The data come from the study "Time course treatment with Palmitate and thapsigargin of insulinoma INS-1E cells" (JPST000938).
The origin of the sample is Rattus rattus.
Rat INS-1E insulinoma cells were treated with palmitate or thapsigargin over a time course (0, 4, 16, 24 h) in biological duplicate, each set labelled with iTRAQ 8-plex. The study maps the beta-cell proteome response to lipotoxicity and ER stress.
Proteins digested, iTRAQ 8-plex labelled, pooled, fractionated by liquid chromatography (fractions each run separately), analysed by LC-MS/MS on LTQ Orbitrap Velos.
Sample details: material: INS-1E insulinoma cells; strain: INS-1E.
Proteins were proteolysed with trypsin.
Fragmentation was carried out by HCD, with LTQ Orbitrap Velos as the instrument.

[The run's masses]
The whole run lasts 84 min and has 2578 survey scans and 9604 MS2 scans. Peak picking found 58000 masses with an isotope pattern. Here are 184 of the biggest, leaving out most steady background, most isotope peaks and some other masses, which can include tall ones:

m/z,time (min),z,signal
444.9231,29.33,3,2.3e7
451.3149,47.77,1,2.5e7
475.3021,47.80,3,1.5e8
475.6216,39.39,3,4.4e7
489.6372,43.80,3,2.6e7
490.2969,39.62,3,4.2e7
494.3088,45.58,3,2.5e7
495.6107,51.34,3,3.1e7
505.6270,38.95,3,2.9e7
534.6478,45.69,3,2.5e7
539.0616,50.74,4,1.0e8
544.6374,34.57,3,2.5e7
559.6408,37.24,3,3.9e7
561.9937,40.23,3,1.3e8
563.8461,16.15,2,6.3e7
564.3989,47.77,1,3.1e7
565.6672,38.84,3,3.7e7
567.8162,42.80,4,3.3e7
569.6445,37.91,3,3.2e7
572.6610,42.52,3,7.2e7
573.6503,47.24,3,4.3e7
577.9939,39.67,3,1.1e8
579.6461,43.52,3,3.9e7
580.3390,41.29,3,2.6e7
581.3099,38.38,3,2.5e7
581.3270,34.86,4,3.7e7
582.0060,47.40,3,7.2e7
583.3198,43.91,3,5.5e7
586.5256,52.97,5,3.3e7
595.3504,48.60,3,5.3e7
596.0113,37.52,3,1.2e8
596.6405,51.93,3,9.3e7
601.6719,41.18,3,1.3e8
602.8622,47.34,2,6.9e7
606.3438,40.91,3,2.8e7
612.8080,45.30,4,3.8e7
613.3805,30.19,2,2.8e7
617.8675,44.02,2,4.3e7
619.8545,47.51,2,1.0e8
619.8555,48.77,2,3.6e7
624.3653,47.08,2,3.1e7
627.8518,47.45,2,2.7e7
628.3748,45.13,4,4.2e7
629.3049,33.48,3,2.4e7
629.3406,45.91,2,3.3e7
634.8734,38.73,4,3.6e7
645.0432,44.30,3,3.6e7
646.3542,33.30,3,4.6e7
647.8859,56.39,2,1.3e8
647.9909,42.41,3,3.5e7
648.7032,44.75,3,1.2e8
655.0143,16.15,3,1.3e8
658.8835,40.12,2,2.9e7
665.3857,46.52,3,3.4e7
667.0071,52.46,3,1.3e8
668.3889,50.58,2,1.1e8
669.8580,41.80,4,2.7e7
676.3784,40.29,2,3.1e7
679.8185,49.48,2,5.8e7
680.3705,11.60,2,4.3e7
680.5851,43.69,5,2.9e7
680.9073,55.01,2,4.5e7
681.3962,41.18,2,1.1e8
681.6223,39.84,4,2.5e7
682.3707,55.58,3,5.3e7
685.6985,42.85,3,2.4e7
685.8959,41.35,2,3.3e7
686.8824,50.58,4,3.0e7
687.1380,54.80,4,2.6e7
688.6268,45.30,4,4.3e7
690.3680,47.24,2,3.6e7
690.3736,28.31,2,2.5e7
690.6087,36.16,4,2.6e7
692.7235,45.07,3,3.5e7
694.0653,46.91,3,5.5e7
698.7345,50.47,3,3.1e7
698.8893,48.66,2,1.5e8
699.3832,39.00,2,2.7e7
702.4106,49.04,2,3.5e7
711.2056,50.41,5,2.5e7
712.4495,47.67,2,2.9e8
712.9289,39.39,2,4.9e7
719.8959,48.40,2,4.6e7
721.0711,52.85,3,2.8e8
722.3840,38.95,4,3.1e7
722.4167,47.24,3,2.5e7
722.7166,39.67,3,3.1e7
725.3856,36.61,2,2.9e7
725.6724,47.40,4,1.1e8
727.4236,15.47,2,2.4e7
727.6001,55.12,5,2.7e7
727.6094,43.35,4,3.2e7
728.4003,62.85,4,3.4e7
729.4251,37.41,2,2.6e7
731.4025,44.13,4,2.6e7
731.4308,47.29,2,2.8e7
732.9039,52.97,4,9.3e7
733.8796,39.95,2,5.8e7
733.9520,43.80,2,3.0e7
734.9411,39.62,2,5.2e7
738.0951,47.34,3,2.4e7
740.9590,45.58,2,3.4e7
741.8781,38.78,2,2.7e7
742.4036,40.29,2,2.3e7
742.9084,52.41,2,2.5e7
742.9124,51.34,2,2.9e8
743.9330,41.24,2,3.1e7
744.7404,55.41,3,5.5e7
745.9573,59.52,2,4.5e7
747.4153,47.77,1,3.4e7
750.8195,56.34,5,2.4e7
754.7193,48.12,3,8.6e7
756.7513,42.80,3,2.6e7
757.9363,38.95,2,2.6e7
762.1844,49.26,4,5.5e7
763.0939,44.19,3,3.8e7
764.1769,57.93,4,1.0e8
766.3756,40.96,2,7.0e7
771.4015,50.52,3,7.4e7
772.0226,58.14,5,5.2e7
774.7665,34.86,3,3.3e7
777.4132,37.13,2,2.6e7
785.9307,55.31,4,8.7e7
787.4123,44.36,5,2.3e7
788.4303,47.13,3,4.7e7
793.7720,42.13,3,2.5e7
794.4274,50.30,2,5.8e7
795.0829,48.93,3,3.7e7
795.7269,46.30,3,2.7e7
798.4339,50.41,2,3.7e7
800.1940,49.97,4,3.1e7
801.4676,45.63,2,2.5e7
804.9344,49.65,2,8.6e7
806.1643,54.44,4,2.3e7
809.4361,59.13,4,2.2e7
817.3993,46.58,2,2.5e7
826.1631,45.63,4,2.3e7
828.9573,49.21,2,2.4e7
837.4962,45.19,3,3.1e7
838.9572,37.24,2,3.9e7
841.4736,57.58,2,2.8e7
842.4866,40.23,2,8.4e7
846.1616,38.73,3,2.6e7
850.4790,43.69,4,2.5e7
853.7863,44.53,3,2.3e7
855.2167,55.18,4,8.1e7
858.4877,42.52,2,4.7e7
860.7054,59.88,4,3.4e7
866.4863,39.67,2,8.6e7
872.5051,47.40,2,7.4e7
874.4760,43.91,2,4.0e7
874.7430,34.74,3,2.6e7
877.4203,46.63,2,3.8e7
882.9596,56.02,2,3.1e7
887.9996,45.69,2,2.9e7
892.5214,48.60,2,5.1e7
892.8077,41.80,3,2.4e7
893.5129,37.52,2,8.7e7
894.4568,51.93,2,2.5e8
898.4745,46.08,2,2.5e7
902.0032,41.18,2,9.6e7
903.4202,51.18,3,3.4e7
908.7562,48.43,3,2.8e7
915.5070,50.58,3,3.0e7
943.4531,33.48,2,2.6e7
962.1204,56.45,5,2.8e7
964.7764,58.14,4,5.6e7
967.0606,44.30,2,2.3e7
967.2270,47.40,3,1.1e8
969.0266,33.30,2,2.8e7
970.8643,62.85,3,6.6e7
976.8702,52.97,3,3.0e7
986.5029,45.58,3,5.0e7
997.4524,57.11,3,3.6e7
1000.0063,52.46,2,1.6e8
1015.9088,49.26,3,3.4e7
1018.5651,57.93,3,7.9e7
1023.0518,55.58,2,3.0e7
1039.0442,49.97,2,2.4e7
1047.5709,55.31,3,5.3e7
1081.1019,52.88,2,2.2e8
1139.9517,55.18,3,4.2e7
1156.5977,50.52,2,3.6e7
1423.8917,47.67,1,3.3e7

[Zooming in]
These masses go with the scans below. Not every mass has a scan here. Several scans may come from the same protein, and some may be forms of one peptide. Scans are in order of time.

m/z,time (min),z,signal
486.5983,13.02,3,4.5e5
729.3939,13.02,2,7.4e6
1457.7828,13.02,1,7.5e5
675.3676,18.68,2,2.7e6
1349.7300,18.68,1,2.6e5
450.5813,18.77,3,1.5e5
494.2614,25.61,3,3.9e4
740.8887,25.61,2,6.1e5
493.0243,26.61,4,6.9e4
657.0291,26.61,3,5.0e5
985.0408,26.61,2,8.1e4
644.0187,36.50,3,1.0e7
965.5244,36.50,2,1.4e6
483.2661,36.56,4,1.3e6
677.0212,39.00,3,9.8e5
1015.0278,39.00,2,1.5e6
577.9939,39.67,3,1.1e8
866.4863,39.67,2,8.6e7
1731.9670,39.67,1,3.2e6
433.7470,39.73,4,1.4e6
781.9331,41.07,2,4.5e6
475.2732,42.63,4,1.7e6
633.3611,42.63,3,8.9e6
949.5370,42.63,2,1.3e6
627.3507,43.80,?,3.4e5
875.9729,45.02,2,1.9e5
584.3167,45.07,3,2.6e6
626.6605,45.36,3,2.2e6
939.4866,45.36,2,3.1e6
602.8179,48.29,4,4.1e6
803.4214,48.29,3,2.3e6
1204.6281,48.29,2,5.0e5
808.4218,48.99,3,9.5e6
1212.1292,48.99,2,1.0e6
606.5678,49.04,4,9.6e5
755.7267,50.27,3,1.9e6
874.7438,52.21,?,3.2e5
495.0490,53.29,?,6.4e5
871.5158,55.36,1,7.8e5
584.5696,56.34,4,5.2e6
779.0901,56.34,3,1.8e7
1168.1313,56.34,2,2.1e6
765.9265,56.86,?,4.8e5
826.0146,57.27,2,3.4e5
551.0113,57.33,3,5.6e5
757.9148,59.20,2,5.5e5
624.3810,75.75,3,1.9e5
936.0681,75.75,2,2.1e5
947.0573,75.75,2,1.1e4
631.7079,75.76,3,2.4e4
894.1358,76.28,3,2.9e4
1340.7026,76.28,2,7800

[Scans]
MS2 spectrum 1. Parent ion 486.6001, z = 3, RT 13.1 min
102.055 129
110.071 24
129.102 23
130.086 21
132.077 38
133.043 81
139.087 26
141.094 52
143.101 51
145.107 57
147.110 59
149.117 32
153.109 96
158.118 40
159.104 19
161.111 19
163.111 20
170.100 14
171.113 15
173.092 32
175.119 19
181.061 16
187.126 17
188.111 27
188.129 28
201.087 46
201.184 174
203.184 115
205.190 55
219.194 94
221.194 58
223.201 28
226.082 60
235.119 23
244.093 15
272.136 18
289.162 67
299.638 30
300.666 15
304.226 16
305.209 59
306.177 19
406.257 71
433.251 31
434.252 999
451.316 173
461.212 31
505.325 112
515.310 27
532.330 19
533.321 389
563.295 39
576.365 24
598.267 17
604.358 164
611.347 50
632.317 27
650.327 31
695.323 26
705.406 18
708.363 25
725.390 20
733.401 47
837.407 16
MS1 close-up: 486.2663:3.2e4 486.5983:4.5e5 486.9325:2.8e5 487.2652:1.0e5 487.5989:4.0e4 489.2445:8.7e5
Top hit: (+304.21)-EVAENC(+57.02)K(+304.21)
Estimated probability: 99%
Source protein: Isocitrate dehydrogenase [NAD] subunit alpha, mitochondrial (Idh3a, Q99NA5, Rattus norvegicus)
Matched peaks:
434.252 → b1
533.321 → b2
451.316 → y1
604.358 → b3
102.055 → imm E
505.325 → a2
133.043 → imm C(cam)
406.257 → a1
226.082 → int. EN-H2O
305.209 → intact tag
611.347 → y2
733.401 → b4
201.087 → int. AE
173.092 → int. AE-CO
515.310 → b2-H2O
708.363 → y3-NH3
576.365 → a3
725.390 → y3
306.177 → y2++
705.406 → a4
837.407 → y4-NH3
244.093 → int. EN
171.113 → int. VA

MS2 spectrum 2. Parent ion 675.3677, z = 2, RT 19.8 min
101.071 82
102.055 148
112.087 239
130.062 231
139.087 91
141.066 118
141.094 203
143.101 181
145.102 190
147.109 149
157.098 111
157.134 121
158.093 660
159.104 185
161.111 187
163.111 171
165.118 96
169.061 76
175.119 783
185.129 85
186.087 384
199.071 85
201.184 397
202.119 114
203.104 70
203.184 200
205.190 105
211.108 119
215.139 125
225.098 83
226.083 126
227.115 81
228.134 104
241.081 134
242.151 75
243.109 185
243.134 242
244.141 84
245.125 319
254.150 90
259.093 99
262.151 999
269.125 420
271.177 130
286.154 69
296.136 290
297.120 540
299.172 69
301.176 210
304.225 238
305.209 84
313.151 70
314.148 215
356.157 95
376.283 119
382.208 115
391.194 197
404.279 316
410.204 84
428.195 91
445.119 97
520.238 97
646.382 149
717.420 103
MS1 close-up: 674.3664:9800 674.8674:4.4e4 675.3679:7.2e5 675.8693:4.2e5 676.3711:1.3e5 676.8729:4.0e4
Top hit: (+304.21)-VQGGALEESR
Estimated probability: 99%
Source protein: T-complex protein 1 subunit eta (Cct7, A0A8I6AR12, Rattus norvegicus)
Matched peaks:
262.151 → y2
175.119 → y1
158.093 → y1-NH3
186.087 → int. GGA
245.125 → y2-NH3
404.279 → b1
112.087 → imm R-NH3
314.148 → int. QGGA
391.194 → y3
243.109 → int. QGG
646.382 → b4
102.055 → imm E
376.283 → a1
717.420 → b5
520.238 → y4
305.209 → intact tag
244.141 → y2-H2O
101.071 → imm Q
242.151 → int. GAL
299.172 → int. GGAL

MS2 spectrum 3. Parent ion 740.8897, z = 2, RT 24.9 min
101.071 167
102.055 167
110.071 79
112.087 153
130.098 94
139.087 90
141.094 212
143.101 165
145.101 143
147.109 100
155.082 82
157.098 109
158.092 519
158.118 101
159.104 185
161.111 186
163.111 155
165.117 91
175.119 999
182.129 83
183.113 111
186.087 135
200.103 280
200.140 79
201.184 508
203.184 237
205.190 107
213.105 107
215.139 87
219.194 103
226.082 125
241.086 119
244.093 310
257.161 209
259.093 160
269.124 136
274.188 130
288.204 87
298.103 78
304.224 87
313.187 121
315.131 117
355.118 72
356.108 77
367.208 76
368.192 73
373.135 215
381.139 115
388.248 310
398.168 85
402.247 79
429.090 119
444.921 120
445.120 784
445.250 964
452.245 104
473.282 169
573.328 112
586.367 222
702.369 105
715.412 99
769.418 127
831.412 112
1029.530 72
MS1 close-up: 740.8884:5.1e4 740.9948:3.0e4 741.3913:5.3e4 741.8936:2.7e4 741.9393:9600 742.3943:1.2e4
Top hit: (+304.21)-M(+15.99)ANEEIAQVR
Estimated probability: 99%
Source protein: Transforming, acidic coiled-coil containing protein 3 (Tacc3, A0A8I5Y652, Rattus norvegicus)
Matched peaks:
175.119 → y1
158.092 → y1-NH3
586.367 → y5
373.135 → int. NEE
257.161 → y2-NH3
473.282 → y4
102.055 → imm E
101.071 → imm Q
112.087 → imm R-NH3
274.188 → y2
313.187 → int. IAQ
315.131 → int. ANE
831.412 → b5-CH4SO
573.328 → b3-CH4SO
702.369 → b4-CH4SO
452.245 → b1
715.412 → y6
402.247 → y3
1029.530 → y9

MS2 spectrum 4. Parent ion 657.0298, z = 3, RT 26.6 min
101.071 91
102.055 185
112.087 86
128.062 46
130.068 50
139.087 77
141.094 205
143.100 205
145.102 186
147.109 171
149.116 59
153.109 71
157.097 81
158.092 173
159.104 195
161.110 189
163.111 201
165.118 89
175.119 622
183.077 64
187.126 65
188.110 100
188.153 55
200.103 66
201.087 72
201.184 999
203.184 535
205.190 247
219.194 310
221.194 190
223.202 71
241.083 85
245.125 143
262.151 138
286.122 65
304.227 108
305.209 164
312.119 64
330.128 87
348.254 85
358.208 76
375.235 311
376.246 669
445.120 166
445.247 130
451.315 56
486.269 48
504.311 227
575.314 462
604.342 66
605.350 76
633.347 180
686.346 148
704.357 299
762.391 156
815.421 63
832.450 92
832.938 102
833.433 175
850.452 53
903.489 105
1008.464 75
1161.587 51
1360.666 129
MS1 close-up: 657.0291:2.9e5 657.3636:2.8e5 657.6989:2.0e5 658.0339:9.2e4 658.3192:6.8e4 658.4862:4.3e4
Top hit: (+304.21)-AQEEAK(+304.21)EAELSR
Estimated probability: 99%
Source protein: DnaJ heat shock protein family (Hsp40) member C9 (Dnajc9, A0ABK0KXH0, Rattus norvegicus)
Matched peaks:
376.246 → b1
175.119 → y1
575.314 → y5
375.235 → y3
704.357 → y6
504.311 → b2
102.055 → imm E
633.347 → b3
833.433 → b5
158.092 → y1-NH3
305.209 → intact tag
762.391 → b4
686.346 → y6-H2O
245.125 → y2-NH3
262.151 → y2
101.071 → imm Q
330.128 → int. EEA
112.087 → imm R-NH3
348.254 → a1
605.350 → a3
358.208 → y3-NH3
604.342 → y8++
312.119 → int. EEA-H2O
815.421 → b5-H2O
486.269 → y4-H2O

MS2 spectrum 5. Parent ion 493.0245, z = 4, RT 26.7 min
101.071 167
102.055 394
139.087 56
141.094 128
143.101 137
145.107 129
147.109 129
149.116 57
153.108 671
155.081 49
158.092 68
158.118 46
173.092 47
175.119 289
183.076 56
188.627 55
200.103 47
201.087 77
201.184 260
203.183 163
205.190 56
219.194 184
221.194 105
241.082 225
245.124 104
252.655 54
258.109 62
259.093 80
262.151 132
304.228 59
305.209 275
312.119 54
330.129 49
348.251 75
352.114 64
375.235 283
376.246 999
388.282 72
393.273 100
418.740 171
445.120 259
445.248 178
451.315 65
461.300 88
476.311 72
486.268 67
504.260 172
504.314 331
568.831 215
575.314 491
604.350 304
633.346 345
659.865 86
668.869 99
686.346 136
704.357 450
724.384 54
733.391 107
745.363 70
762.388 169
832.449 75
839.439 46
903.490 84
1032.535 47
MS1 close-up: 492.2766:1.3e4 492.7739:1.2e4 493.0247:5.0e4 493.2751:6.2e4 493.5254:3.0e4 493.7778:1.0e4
Same neutral mass as scan 4, at another charge and at about the same time. Recurring here: scan 4's b3, b4, y1, y2, y3, y5, y6 and y8++.
Top hit: (+304.21)-AQEEAK(+304.21)EAELSR
Estimated probability: 99%
Source protein: DnaJ heat shock protein family (Hsp40) member C9 (Dnajc9, A0ABK0KXH0, Rattus norvegicus)
Matched peaks:
376.246 → b1
575.314 → y5
704.357 → y6
102.055 → imm E
633.346 → b3
504.314 → b2
604.350 → y8++
175.119 → y1
375.235 → y3
305.209 → intact tag
241.082 → int. EE-H2O
568.831 → y7++
762.388 → b4
101.071 → imm Q
686.346 → y6-H2O
262.151 → y2
245.124 → y2-NH3
668.869 → y9++
659.865 → y9-H2O++
259.093 → int. EE
201.087 → int. EA
348.251 → a1
476.311 → a2
745.363 → b4-NH3
158.092 → y1-NH3
486.268 → y4-H2O
258.109 → int. QE
183.076 → int. EA-H2O
312.119 → int. EEA-H2O
330.129 → int. EEA
173.092 → int. EA-CO

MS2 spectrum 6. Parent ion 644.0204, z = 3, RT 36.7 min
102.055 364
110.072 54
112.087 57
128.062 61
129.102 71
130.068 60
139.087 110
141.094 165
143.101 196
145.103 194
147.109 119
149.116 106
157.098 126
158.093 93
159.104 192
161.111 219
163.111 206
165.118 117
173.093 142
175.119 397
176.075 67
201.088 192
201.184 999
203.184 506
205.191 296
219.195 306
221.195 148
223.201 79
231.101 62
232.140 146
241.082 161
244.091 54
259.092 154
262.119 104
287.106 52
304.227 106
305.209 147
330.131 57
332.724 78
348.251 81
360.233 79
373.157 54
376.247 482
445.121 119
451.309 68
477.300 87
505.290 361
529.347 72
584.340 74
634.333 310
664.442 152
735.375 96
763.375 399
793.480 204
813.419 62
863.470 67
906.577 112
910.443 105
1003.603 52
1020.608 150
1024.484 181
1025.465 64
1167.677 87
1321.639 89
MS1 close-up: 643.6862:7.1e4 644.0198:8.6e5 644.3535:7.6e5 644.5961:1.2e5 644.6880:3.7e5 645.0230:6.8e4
Top hit: (+304.21)-AEEEFNIEK(+304.21)GR
Estimated probability: 99%
Source protein: V-type proton ATPase subunit E 1 (Atp6v1e1, Q6PCU2, Rattus norvegicus)
Matched peaks:
376.247 → b1
763.375 → b4
175.119 → y1
102.055 → imm E
505.290 → b2
634.333 → b3
793.480 → y4
1024.484 → b6
664.442 → y3
1020.608 → y6
305.209 → intact tag
232.140 → y2
906.577 → y5
910.443 → b5
735.375 → a4
158.093 → y1-NH3
477.300 → a2
1167.677 → y7
348.251 → a1
332.724 → y3++
584.340 → y7++
112.087 → imm R-NH3

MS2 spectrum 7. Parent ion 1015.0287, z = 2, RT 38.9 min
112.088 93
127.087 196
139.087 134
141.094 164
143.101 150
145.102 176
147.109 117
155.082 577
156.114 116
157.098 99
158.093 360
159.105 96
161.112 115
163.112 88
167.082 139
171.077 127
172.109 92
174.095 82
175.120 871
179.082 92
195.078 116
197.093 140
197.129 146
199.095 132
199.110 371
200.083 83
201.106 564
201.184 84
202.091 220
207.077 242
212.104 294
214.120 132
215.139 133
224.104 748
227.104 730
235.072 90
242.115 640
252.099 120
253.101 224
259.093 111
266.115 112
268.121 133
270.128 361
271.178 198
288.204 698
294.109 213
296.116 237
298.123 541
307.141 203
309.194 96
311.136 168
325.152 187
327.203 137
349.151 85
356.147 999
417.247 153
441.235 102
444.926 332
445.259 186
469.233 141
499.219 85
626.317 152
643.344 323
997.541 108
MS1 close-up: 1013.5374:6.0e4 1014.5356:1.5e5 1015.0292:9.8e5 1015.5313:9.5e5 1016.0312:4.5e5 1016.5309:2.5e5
Top hit: (+304.21)-PNPGSTSSPGSIPEEIR
Estimated probability: 90%
Source protein: Src kinase-associated phosphoprotein 2 (Skap2, Q920G0, Rattus norvegicus)
Matched peaks:
175.120 → y1
288.204 → y2
158.093 → y1-NH3
643.344 → y5
271.178 → y2-NH3
417.247 → y3
626.317 → y5-NH3
997.541 → y9
112.088 → imm R-NH3

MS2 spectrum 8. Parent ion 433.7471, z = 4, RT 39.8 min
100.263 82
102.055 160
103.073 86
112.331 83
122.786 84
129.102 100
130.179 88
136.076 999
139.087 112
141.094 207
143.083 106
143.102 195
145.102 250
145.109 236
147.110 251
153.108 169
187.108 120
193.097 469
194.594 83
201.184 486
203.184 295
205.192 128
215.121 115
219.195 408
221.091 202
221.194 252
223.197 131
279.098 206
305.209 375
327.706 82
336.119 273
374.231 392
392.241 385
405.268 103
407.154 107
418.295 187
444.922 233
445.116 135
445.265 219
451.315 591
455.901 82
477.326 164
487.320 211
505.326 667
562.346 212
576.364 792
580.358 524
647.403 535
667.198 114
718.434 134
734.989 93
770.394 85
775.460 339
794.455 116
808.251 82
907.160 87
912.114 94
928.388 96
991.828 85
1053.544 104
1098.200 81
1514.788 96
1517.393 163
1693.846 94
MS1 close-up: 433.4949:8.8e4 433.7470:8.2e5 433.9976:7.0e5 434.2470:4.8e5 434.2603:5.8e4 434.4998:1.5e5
Top hit: (+304.21)-SLAAAGYDVEK(+304.21)
Estimated probability: 99%
Source protein: Histone H1.1 (H1-1, D4A3K5, Rattus norvegicus)
Matched peaks:
136.076 → imm Y
576.364 → b3
505.326 → b2
451.315 → y1
647.403 → b4
580.358 → y2
193.097 → int. GY-CO
392.241 → b1
305.209 → intact tag
775.460 → b6
336.119 → int. GYD
562.346 → y2-H2O
487.320 → b2-H2O
279.098 → int. YD
221.091 → int. GY
477.326 → a2
102.055 → imm E
718.434 → b5
794.455 → y4
407.154 → int. AGYD
143.083 → int. AA
1053.544 → b8

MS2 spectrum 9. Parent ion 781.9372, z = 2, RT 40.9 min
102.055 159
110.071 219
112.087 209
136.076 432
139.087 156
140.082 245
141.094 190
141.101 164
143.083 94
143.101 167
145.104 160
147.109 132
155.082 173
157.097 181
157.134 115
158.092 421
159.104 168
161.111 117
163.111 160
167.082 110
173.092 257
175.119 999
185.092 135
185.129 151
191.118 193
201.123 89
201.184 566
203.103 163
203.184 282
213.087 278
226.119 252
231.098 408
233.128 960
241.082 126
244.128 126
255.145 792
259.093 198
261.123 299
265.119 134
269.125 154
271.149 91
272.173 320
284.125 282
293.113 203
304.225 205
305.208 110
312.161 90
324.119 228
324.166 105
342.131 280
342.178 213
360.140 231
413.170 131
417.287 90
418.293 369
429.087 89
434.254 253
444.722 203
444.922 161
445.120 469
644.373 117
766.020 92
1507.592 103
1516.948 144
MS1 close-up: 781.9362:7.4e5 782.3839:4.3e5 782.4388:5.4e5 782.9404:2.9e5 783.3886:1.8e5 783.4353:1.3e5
Top hit: none found

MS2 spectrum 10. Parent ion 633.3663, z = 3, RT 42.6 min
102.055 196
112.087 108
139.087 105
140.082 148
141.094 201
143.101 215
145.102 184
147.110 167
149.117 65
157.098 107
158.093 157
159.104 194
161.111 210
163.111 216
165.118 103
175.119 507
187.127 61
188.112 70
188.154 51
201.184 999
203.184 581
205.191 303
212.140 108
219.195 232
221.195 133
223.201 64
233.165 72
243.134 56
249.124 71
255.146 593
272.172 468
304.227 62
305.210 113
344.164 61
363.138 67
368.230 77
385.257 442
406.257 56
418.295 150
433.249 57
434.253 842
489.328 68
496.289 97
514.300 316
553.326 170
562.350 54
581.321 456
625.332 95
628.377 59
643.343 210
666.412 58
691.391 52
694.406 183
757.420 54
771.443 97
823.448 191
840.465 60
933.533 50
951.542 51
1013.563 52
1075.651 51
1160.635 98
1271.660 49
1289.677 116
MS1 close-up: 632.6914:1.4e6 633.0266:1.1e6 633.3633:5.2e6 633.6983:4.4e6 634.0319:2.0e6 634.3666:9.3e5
Top hit: (+304.21)-EFLEK(+304.21)EELPR
Estimated probability: 99%
Source protein: Sorting nexin-1 (Snx1, Q99N27, Rattus norvegicus)
Matched peaks:
434.253 → b1
255.146 → y2-NH3
175.119 → y1
272.172 → y2
581.321 → b2
385.257 → y3
514.300 → y4
643.343 → y5
102.055 → imm E
823.448 → b4
694.406 → b3
553.326 → a2
158.093 → y1-NH3
305.210 → intact tag
112.087 → imm R-NH3
496.289 → y4-H2O
625.332 → y5-H2O
368.230 → y3-NH3
628.377 → b5++
666.412 → a3
406.257 → a1
243.134 → int. LE
757.420 → b7++
562.350 → int. EK(+304.21)
691.391 → int. EK(+304.21)E
1075.651 → y6

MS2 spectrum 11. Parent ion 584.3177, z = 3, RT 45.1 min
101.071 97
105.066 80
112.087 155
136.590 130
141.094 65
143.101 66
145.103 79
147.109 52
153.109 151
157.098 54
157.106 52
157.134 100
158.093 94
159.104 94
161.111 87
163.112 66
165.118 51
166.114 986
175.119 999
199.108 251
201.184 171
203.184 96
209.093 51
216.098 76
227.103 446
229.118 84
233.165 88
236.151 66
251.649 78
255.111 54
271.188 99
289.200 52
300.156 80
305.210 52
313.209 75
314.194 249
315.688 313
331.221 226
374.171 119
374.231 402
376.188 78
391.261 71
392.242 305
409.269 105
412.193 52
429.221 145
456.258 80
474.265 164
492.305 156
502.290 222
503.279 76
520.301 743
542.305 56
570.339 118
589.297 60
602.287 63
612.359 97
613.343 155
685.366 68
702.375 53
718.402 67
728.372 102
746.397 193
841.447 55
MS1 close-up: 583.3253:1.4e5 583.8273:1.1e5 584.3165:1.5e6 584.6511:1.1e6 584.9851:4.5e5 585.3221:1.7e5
Top hit: (+304.21)-SQPEFLDAIDRR
Estimated probability: 99%
Source protein: Activating transcription factor 6 beta (Atf6b, F7ERH6, Rattus norvegicus)
Matched peaks:
175.119 → y1
166.114 → y2++
520.301 → b2
227.103 → int. PE
315.688 → y5++
392.242 → b1
199.108 → int. PE-CO
314.194 → y2-NH3
331.221 → y2
502.290 → b2-H2O
746.397 → b4
492.305 → a2
112.087 → imm R-NH3
613.343 → y5-NH3
429.221 → y3-NH3
374.171 → int. PEF
612.359 → y5-H2O
101.071 → imm Q
158.093 → y1-NH3
229.118 → int. LD
300.156 → int. LDA
456.258 → int. AIDR
376.188 → int. FLD
503.279 → y8++
313.209 → y2-H2O
718.402 → a4
602.287 → int. PEFLD
542.305 → y4-NH3
841.447 → y7-NH3
157.106 → y1-H2O
305.210 → intact tag
209.093 → int. PE-H2O

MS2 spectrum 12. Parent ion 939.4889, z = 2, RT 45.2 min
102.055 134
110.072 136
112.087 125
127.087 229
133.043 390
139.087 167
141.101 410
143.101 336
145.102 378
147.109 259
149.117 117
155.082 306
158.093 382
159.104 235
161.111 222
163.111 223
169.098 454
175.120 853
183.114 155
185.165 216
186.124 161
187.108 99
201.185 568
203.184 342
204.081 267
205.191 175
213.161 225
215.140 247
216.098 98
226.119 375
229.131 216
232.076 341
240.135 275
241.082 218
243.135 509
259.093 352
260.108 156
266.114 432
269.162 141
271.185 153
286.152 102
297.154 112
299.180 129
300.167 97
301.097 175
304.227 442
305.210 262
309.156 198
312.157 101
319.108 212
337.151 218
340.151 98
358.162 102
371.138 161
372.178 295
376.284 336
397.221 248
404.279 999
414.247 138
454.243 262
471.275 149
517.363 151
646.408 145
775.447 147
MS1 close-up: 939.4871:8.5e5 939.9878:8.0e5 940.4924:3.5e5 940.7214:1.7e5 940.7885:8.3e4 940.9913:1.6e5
Top hit: (+304.21)-VLEEVC(+57.02)ASSQGPAAR
Estimated probability: 99%
Source protein: Ribosomal RNA processing 12 (Rrp12, M0R3M8, Rattus norvegicus)
Matched peaks:
404.279 → b1
175.120 → y1
133.043 → imm C(cam)
158.093 → y1-NH3
226.119 → int. GPA
376.284 → a1
372.178 → int. LEE
240.135 → int. PAA
454.243 → y5-NH3
305.210 → intact tag
397.221 → y4-NH3
229.131 → y2-NH3
319.108 → int. C(+57.02)AS
301.097 → int. C(+57.02)AS-H2O
517.363 → b2
471.275 → y5
775.447 → b4
646.408 → b3
414.247 → y4
102.055 → imm E
299.180 → y3-H2O
112.087 → imm R-NH3
297.154 → int. GPAA
358.162 → int. EEV
340.151 → int. EEV-H2O
300.167 → y3-NH3

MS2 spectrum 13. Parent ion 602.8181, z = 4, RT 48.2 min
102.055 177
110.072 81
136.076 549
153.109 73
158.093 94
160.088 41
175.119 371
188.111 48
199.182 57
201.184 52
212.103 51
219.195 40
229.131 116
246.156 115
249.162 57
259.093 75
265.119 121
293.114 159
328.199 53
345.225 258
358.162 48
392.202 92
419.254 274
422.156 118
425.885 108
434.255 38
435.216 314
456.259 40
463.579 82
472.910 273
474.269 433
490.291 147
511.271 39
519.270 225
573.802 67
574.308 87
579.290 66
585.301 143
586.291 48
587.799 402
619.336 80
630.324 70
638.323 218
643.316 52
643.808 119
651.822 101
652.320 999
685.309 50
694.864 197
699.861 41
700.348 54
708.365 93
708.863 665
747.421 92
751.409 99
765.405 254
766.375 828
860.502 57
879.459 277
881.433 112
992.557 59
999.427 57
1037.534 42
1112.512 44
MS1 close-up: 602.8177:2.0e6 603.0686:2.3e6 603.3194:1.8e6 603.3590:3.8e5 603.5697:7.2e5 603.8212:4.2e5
Top hit: (+304.21)-NAEFDRHELLIYEEVAR
Estimated probability: 99%
Source protein: MAGUK p55 subfamily member 2 (Mpp2, D3ZAA9, Rattus norvegicus)
Matched peaks:
652.320 → b8++
708.863 → b9++
136.076 → imm Y
474.269 → y4
587.799 → b7++
175.119 → y1
435.216 → b8+++
879.459 → y7
419.254 → b1
472.910 → b9+++
345.225 → y3
765.405 → b10++
519.270 → b6++
102.055 → imm E
293.114 → int. YE
490.291 → b2
585.301 → y5-H2O
265.119 → int. YE-CO
643.808 → b8-NH3++
422.156 → int. YEE
229.131 → y2-NH3
246.156 → y2
881.433 → b5
158.093 → y1-NH3
392.202 → b7+++
110.072 → imm H
619.336 → b3
259.093 → int. EE
579.290 → b7-NH3++
700.348 → b9-NH3++
328.199 → y3-NH3
643.316 → b8-H2O++
358.162 → int. EEV
1037.534 → b6
699.861 → b9-H2O++
456.259 → y4-H2O

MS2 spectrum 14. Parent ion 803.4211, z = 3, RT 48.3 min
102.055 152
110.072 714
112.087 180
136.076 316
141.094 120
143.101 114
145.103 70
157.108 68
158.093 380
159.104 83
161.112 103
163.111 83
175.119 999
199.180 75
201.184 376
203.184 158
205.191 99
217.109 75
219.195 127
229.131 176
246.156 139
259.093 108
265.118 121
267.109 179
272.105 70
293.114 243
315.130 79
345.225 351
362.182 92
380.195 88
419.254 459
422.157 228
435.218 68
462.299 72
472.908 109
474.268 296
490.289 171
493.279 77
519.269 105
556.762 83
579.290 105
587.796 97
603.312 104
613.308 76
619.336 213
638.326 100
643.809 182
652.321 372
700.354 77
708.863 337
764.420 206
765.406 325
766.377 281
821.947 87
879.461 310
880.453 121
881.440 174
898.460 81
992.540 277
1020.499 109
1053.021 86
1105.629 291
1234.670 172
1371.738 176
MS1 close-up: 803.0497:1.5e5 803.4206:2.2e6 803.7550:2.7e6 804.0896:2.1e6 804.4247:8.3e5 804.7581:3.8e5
Same neutral mass as scan 13, in a different charge state and at about the same time. Shared peaks include scan 13's b8++, b9++, b10++, y1, y2, y3, y4 and y7.
Top hit: (+304.21)-NAEFDRHELLIYEEVAR
Estimated probability: 99%
Source protein: MAGUK p55 subfamily member 2 (Mpp2, D3ZAA9, Rattus norvegicus)
Matched peaks:
175.119 → y1
110.072 → imm H
419.254 → b1
158.093 → y1-NH3
652.321 → b8++
345.225 → y3
708.863 → b9++
765.406 → b10++
136.076 → imm Y
879.461 → y7
474.268 → y4
1105.629 → y9
992.540 → y8
293.114 → int. YE
422.157 → int. YEE
619.336 → b3
764.420 → y12++
643.809 → b8-NH3++
112.087 → imm R-NH3
267.109 → int. HE
1371.738 → y11
229.131 → y2-NH3
881.440 → b5
1234.670 → y10
490.289 → b2
102.055 → imm E
246.156 → y2
880.453 → y7 iso1
265.118 → int. YE-CO
1020.499 → b6-NH3
259.093 → int. EE
579.290 → b7-NH3++
519.269 → b6++
603.312 → y5
587.796 → b7++
362.182 → int. HEL-H2O
380.195 → int. HEL
821.947 → b11++
493.279 → int. HELL
700.354 → b9-NH3++
462.299 → a2
157.108 → y1-H2O

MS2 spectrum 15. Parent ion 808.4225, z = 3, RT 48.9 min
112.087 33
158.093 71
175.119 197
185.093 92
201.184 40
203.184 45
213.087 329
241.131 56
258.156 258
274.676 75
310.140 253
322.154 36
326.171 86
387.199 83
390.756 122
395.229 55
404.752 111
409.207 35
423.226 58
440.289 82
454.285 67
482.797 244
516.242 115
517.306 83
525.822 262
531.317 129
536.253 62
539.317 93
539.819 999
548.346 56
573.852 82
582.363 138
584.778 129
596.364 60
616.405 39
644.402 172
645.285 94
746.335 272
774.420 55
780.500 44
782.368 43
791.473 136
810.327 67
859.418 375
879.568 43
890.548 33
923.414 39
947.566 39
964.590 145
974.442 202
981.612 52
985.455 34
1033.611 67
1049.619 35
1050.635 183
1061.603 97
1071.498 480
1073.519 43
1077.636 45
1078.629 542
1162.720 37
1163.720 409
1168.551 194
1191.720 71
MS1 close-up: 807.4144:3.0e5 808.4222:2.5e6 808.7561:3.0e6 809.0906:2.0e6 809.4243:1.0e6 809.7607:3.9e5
Top hit: (+304.21)-SRLFVGNLPPDITEEEM(+15.99)R
Estimated probability: 99%
Source protein: Non-POU domain-containing octamer-binding protein (Nono, Q5FVM4, Rattus norvegicus)
Matched peaks:
539.819 → b7++
1078.629 → b7
1071.498 → y9-CH4SO
1163.720 → a8
859.418 → y7-CH4SO
746.335 → y6-CH4SO
258.156 → y2-CH4SO
310.140 → int. PPD
482.797 → b6++
974.442 → y8-CH4SO
175.119 → y1
1168.551 → y10-CH4SO
1050.635 → a7
644.402 → b3-NH3
964.590 → b6
791.473 → b4-NH3
531.317 → b2-NH3
516.242 → y4-CH4SO
404.752 → b4++
1061.603 → b7-NH3
645.285 → y5-CH4SO
326.171 → int. PDI
387.199 → y3-CH4SO
274.676 → b2++
1191.720 → b8
158.093 → y1-NH3
454.285 → b5++
810.327 → y6
596.364 → b8++
423.226 → int. LPPD
548.346 → b2
923.414 → y7
947.566 → b6-NH3
322.154 → y2
890.548 → b5-NH3
112.087 → imm R-NH3

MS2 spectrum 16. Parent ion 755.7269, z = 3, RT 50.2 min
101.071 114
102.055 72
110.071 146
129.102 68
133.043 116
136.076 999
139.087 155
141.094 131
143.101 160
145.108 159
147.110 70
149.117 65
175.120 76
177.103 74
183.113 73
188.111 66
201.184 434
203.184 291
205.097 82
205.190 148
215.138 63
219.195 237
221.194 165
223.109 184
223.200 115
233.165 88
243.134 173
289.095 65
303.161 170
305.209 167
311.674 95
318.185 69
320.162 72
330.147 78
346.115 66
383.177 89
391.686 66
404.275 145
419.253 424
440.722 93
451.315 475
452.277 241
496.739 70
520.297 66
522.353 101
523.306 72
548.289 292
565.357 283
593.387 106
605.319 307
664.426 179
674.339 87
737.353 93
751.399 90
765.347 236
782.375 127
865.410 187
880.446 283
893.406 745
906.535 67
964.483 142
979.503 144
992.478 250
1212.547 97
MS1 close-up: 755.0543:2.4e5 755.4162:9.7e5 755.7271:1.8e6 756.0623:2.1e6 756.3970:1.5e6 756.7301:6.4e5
Top hit: (+304.21)-NEGC(+57.02)QVYGFLEVNK(+304.21)
Estimated probability: 99%
Source protein: Endoplasmic reticulum-Golgi intermediate compartment protein (Ergic3, D3ZU83, Rattus norvegicus)
Matched peaks:
136.076 → imm Y
893.406 → b5
451.315 → y1
419.253 → b1
605.319 → b3
548.289 → b2
565.357 → y2
992.478 → b6
765.347 → b4
865.410 → a5
664.426 → y3
243.134 → int. LE
305.209 → intact tag
964.483 → a6
133.043 → imm C(cam)
101.071 → imm Q
1212.547 → b8
737.353 → a4
205.097 → int. GF
177.103 → int. GF-CO
102.055 → imm E
320.162 → int. VYG
906.535 → y5
346.115 → int. GC(+57.02)Q
520.297 → a2
289.095 → int. C(+57.02)Q
215.138 → int. LE-CO

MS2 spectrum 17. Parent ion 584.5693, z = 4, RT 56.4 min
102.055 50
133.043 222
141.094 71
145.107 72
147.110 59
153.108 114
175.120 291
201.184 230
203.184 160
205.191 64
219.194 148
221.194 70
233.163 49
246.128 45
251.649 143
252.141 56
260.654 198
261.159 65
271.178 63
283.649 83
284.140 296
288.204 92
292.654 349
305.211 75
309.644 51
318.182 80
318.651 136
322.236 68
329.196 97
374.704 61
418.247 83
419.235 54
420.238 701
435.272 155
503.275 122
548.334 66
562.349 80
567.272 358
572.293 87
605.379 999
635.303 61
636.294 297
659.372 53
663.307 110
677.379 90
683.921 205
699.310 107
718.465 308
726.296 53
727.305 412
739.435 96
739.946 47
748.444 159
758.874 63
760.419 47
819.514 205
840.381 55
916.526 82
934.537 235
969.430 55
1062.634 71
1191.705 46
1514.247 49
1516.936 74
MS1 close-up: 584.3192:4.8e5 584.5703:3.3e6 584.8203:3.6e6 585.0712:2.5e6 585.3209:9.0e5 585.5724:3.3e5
Top hit: (+304.21)-DM(+15.99)C(+57.02)LEK(+304.21)DTLGLFLR
Estimated probability: 99%
Source protein: U5 small nuclear ribonucleoprotein 200 kDa helicase (Snrnp200, F1LNJ2, Rattus norvegicus)
Matched peaks:
605.379 → y5
420.238 → b1
727.305 → b3
567.272 → b2
718.465 → y6
175.120 → y1
934.537 → y8
133.043 → imm C(cam)
819.514 → y7
683.921 → y9++
748.444 → y10++
435.272 → y3
503.275 → b2-CH4SO
663.307 → b3-CH4SO
699.310 → a3
739.435 → y10-H2O++
288.204 → y2
677.379 → int. EK(+304.21)D
418.247 → y3-NH3
916.526 → y8-H2O
562.349 → int. EK(+304.21)
318.182 → int. GLF
305.211 → intact tag
548.334 → int. K(+304.21)D
261.159 → int. LF
758.874 → b7++
271.178 → y2-NH3
840.381 → b4
969.430 → b5
659.372 → int. EK(+304.21)D-H2O
102.055 → imm E
233.163 → int. LF-CO
739.946 → y10-NH3++

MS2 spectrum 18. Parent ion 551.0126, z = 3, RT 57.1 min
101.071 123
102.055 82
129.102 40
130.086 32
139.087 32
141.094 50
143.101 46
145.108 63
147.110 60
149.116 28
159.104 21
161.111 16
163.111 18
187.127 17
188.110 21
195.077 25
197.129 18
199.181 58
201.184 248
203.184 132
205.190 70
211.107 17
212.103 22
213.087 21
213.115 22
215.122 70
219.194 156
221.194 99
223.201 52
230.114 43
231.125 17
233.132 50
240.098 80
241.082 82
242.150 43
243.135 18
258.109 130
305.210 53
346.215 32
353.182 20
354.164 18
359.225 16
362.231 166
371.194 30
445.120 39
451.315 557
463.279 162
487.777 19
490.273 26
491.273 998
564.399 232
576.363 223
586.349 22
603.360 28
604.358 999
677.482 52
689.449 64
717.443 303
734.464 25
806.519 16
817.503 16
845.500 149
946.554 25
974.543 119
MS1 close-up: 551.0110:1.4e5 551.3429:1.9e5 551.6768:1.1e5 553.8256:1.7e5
Top hit: (+304.21)-GELIQELIK(+304.21)
Estimated probability: 99%
Source protein: phosphatidate phosphatase (Lpin3, A0A8I6AUU1, Rattus norvegicus)
Matched peaks:
604.358 → b3
491.273 → b2
451.315 → y1
717.443 → b4
564.399 → y2
576.363 → a3
362.231 → b1
463.279 → a2
845.500 → b5
258.109 → int. QE
101.071 → imm Q
974.543 → b6
102.055 → imm E
240.098 → int. QE-H2O
689.449 → a4
305.210 → intact tag
677.482 → y3
230.114 → int. QE-CO
242.150 → int. IQ
371.194 → int. IQE
946.554 → a6
586.349 → b3-H2O
353.182 → int. IQE-H2O
243.135 → int. EL
817.503 → a5
806.519 → y4

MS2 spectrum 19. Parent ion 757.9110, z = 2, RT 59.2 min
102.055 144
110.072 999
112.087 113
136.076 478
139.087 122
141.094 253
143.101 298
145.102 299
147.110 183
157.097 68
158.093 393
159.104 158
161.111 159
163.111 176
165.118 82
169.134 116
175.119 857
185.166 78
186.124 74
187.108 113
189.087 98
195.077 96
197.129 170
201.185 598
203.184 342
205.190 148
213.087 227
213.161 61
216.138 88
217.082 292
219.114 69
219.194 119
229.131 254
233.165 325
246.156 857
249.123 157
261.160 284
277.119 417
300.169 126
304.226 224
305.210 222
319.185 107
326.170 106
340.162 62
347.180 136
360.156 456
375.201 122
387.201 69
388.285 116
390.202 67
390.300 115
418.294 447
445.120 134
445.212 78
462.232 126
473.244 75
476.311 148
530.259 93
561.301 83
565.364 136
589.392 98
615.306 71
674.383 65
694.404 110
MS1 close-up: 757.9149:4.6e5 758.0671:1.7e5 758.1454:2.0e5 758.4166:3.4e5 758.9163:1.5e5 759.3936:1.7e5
Top hit: (+304.21)-LFEM(+15.99)LVSEAR
Estimated probability: 99%
Source protein: FHF complex subunit HOOK-interacting protein 1B (Fhip1b, Q66H54, Rattus norvegicus)
Matched peaks:
175.119 → y1
246.156 → y2
418.294 → b1
158.093 → y1-NH3
229.131 → y2-NH3
305.210 → intact tag
102.055 → imm E
565.364 → b2
462.232 → y4
375.201 → y3
390.300 → a1
112.087 → imm R-NH3
694.404 → b3
561.301 → y5
674.383 → y6

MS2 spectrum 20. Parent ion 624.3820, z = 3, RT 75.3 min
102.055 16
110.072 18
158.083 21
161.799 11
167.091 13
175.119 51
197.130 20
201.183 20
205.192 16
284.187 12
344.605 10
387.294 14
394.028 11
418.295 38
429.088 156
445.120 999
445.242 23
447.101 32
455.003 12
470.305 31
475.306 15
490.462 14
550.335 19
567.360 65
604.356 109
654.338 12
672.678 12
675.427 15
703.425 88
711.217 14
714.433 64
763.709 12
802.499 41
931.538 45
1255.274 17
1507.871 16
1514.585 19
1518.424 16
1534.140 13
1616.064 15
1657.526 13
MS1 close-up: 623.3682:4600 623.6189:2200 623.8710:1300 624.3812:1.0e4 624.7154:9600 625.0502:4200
Top hit: (+304.21)-LGEVVELLFPPVVR
Estimated probability: 99%
Source protein: phosphatidate phosphatase (Lpin3, A0A8I6AUU1, Rattus norvegicus)
Matched peaks:
604.356 → b3
703.425 → b4
567.360 → y5
714.433 → y6
175.119 → y1
931.538 → b6
802.499 → b5
418.295 → b1
470.305 → y4
550.335 → y5-NH3
102.055 → imm E
475.306 → b2
675.427 → a4
284.187 → y5++

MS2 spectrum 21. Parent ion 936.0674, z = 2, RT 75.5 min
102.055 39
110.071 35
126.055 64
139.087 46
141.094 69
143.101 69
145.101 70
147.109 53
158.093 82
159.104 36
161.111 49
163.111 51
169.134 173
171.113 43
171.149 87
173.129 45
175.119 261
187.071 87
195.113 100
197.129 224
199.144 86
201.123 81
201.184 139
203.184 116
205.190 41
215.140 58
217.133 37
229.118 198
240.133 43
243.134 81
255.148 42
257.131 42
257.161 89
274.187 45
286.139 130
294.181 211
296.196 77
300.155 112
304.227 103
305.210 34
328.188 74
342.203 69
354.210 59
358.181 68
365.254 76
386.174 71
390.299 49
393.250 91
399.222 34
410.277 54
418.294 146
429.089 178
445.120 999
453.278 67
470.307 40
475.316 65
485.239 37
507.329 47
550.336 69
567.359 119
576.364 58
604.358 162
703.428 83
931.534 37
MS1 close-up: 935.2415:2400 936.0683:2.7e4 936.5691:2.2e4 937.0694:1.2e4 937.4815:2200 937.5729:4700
Same neutral mass as scan 20, in a different charge state and at about the same time. Recurring here: scan 20's b1, b2, b3, b4, b6, y1, y4 and y5.
Top hit: (+304.21)-LGEVVELLFPPVVR
Estimated probability: 99%
Source protein: phosphatidate phosphatase (Lpin3, A0A8I6AUU1, Rattus norvegicus)
Matched peaks:
175.119 → y1
294.181 → int. PPV
604.358 → b3
418.294 → b1
286.139 → int. GEV
567.359 → y5
393.250 → int. PPVV
257.161 → y2-NH3
703.428 → b4
158.093 → y1-NH3
296.196 → int. PVV
328.188 → int. EVV
342.203 → int. VEL
550.336 → y5-NH3
453.278 → y4-NH3
475.316 → b2
576.364 → a3
390.299 → a1
274.187 → y2
470.307 → y4
102.055 → imm E
931.534 → b6
305.210 → intact tag

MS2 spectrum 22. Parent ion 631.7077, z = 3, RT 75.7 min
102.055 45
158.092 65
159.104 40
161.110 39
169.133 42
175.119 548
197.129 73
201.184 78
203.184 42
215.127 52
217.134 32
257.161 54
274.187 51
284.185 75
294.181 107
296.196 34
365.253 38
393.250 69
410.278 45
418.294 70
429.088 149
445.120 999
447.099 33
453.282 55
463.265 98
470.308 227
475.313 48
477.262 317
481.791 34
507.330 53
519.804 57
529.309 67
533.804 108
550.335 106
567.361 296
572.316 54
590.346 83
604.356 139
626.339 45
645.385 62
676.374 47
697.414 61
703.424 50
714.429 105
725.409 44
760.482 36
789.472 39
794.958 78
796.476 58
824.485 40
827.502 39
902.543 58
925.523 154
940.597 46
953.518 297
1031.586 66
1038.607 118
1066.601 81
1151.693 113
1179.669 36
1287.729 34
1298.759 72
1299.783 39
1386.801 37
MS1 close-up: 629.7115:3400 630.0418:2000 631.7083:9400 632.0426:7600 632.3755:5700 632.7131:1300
Against scan 20, this peptide measures about 21.98 Da heavier. Shared peaks include that scan's b1, b2, y1, y4, y5, y5++ and y6. Shifted by that mass: that scan's b3 to 626.339, b4 to 725.409, b5 to 824.485, b6 to 953.518.
Top hit: (+304.21)-LGEVVELLFPPVVR with a sodium ion in place of a proton (+21.982 Da) (unlocalised)
Estimated probability: 90%
Source protein: phosphatidate phosphatase (Lpin3, A0A8I6AUU1, Rattus norvegicus)
Matched peaks:
175.119 → y1
953.518 → b6
567.361 → y5
470.308 → y4
925.523 → a6
1038.607 → a7
1151.693 → y10-NH3
294.181 → int. PPV
550.335 → y5-NH3
714.429 → y6
1066.601 → b7
284.185 → y5++
418.294 → b1
393.250 → int. PPVV
158.092 → y1-NH3
697.414 → a4
796.476 → a5
453.282 → y4-NH3
257.161 → y2-NH3
274.187 → y2
475.313 → b2
940.597 → y8
626.339 → b3
102.055 → imm E
725.409 → b4
824.485 → b5
827.502 → y7
1179.669 → b8
296.196 → int. PVV

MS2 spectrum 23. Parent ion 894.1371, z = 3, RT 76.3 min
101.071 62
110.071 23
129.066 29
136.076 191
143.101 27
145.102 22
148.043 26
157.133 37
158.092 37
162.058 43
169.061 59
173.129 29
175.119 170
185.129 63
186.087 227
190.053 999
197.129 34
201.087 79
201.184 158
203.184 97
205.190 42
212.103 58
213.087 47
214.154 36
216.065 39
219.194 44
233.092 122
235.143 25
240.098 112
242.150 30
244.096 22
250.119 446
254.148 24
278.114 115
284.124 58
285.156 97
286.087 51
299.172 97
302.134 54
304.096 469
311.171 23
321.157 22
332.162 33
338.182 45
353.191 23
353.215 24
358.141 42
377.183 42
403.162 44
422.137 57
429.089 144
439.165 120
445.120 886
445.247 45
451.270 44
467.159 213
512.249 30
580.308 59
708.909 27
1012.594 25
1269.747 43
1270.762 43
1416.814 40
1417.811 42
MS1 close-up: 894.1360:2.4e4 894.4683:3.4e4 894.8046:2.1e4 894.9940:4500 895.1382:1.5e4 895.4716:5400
Top hit: (+42.01)-M(+15.99)NYVGQLAETVFGTVK(+304.21)ELYR
Estimated probability: 99%
Source protein: phosphatidate phosphatase (Lpin3, A0A8I6AUU1, Rattus norvegicus)
Matched peaks:
190.053 → b1
304.096 → b2
467.159 → b3
136.076 → imm Y
175.119 → y1
439.165 → a3
240.098 → b2-CH4SO
285.156 → int. VGQ
299.172 → int. GQL
101.071 → imm Q
580.308 → y4
284.124 → int. AET-H2O
302.134 → int. AET
286.087 → b2-H2O
338.182 → y2
403.162 → b3-CH4SO
451.270 → y3
1270.762 → y8 iso1
162.058 → a1
1269.747 → y8
377.183 → int. NYV
1417.811 → y9 iso1
1416.814 → y9
158.092 → y1-NH3
708.909 → y9++
321.157 → y2-NH3

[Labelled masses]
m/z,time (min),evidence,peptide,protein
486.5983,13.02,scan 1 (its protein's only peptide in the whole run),(+304.21)-EVAENC(+57.02)K(+304.21),Idh3a (rests on one peptide)
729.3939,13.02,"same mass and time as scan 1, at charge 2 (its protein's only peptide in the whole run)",(+304.21)-EVAENC(+57.02)K(+304.21),Idh3a (rests on one peptide)
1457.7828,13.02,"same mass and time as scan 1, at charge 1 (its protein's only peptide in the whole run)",(+304.21)-EVAENC(+57.02)K(+304.21),Idh3a (rests on one peptide)
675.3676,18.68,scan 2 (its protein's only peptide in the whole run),(+304.21)-VQGGALEESR,Cct7 (rests on one peptide)
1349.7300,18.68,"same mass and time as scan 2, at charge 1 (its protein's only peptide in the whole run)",(+304.21)-VQGGALEESR,Cct7 (rests on one peptide)
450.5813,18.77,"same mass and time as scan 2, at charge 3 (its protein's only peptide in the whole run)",(+304.21)-VQGGALEESR,Cct7 (rests on one peptide)
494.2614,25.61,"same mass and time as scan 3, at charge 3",(+304.21)-M(+15.99)ANEEIAQVR,Tacc3
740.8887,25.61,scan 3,(+304.21)-M(+15.99)ANEEIAQVR,Tacc3
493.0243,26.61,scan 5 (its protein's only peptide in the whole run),(+304.21)-AQEEAK(+304.21)EAELSR,Dnajc9 (rests on one peptide)
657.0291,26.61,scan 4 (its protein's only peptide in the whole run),(+304.21)-AQEEAK(+304.21)EAELSR,Dnajc9 (rests on one peptide)
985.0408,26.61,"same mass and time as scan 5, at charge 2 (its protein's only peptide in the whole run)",(+304.21)-AQEEAK(+304.21)EAELSR,Dnajc9 (rests on one peptide)
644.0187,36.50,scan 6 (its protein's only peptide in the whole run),(+304.21)-AEEEFNIEK(+304.21)GR,Atp6v1e1 (rests on one peptide)
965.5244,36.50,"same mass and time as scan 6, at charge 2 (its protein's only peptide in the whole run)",(+304.21)-AEEEFNIEK(+304.21)GR,Atp6v1e1 (rests on one peptide)
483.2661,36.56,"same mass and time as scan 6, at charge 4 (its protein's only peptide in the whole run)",(+304.21)-AEEEFNIEK(+304.21)GR,Atp6v1e1 (rests on one peptide)
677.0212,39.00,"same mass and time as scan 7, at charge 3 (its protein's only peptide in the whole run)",(+304.21)-PNPGSTSSPGSIPEEIR,Skap2 (rests on one peptide)
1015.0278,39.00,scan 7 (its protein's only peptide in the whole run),(+304.21)-PNPGSTSSPGSIPEEIR,Skap2 (rests on one peptide)
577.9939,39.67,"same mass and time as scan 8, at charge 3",(+304.21)-SLAAAGYDVEK(+304.21),H1-1
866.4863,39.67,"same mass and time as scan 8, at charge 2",(+304.21)-SLAAAGYDVEK(+304.21),H1-1
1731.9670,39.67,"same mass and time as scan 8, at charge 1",(+304.21)-SLAAAGYDVEK(+304.21),H1-1
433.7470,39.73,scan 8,(+304.21)-SLAAAGYDVEK(+304.21),H1-1
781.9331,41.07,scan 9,no label,-
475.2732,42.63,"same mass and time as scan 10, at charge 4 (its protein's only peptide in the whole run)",(+304.21)-EFLEK(+304.21)EELPR,Snx1 (rests on one peptide)
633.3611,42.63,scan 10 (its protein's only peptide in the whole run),(+304.21)-EFLEK(+304.21)EELPR,Snx1 (rests on one peptide)
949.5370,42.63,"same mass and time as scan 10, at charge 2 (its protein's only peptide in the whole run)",(+304.21)-EFLEK(+304.21)EELPR,Snx1 (rests on one peptide)
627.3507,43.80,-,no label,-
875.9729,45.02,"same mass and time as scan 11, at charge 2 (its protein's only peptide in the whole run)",(+304.21)-SQPEFLDAIDRR,Atf6b (rests on one peptide)
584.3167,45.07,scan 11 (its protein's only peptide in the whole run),(+304.21)-SQPEFLDAIDRR,Atf6b (rests on one peptide)
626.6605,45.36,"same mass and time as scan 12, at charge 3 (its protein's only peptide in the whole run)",(+304.21)-VLEEVC(+57.02)ASSQGPAAR,Rrp12 (rests on one peptide)
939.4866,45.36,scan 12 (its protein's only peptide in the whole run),(+304.21)-VLEEVC(+57.02)ASSQGPAAR,Rrp12 (rests on one peptide)
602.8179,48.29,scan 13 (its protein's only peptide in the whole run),(+304.21)-NAEFDRHELLIYEEVAR,Mpp2 (rests on one peptide)
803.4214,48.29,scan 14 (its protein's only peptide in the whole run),(+304.21)-NAEFDRHELLIYEEVAR,Mpp2 (rests on one peptide)
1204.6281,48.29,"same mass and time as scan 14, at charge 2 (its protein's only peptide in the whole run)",(+304.21)-NAEFDRHELLIYEEVAR,Mpp2 (rests on one peptide)
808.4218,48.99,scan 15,(+304.21)-SRLFVGNLPPDITEEEM(+15.99)R,Nono
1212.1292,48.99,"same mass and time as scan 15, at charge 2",(+304.21)-SRLFVGNLPPDITEEEM(+15.99)R,Nono
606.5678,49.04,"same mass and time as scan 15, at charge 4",(+304.21)-SRLFVGNLPPDITEEEM(+15.99)R,Nono
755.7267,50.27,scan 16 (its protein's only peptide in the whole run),(+304.21)-NEGC(+57.02)QVYGFLEVNK(+304.21),Ergic3 (rests on one peptide)
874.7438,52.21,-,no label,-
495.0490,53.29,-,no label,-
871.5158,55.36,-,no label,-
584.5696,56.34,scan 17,(+304.21)-DM(+15.99)C(+57.02)LEK(+304.21)DTLGLFLR,Snrnp200
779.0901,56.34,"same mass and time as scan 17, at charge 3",(+304.21)-DM(+15.99)C(+57.02)LEK(+304.21)DTLGLFLR,Snrnp200
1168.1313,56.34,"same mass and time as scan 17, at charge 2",(+304.21)-DM(+15.99)C(+57.02)LEK(+304.21)DTLGLFLR,Snrnp200
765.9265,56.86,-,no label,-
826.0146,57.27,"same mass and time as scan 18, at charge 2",(+304.21)-GELIQELIK(+304.21),Lpin3
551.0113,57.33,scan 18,(+304.21)-GELIQELIK(+304.21),Lpin3
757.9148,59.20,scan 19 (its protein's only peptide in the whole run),(+304.21)-LFEM(+15.99)LVSEAR,Fhip1b (rests on one peptide)
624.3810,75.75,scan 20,(+304.21)-LGEVVELLFPPVVR,Lpin3
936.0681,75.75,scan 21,(+304.21)-LGEVVELLFPPVVR,Lpin3
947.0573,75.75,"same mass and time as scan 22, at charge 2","(+304.21)-LGEVVELLFPPVVR plus a sodium ion in place of a proton (+21.982 Da), site not determined",Lpin3
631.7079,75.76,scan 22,"(+304.21)-LGEVVELLFPPVVR and a sodium ion in place of a proton (+21.982 Da), position not fixed by the fragments",Lpin3
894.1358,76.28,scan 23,(+42.01)-M(+15.99)NYVGQLAETVFGTVK(+304.21)ELYR,Lpin3
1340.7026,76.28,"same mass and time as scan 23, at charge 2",(+42.01)-M(+15.99)NYVGQLAETVFGTVK(+304.21)ELYR,Lpin3

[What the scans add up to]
- Scans 18, 20, 21, 22 and 23: 3 peptides of phosphatidate phosphatase (Lpin3, A0A8I6AUU1, Rattus norvegicus). These scans cover residues 1-20, 794-802 and 811-824 of its 854 residues.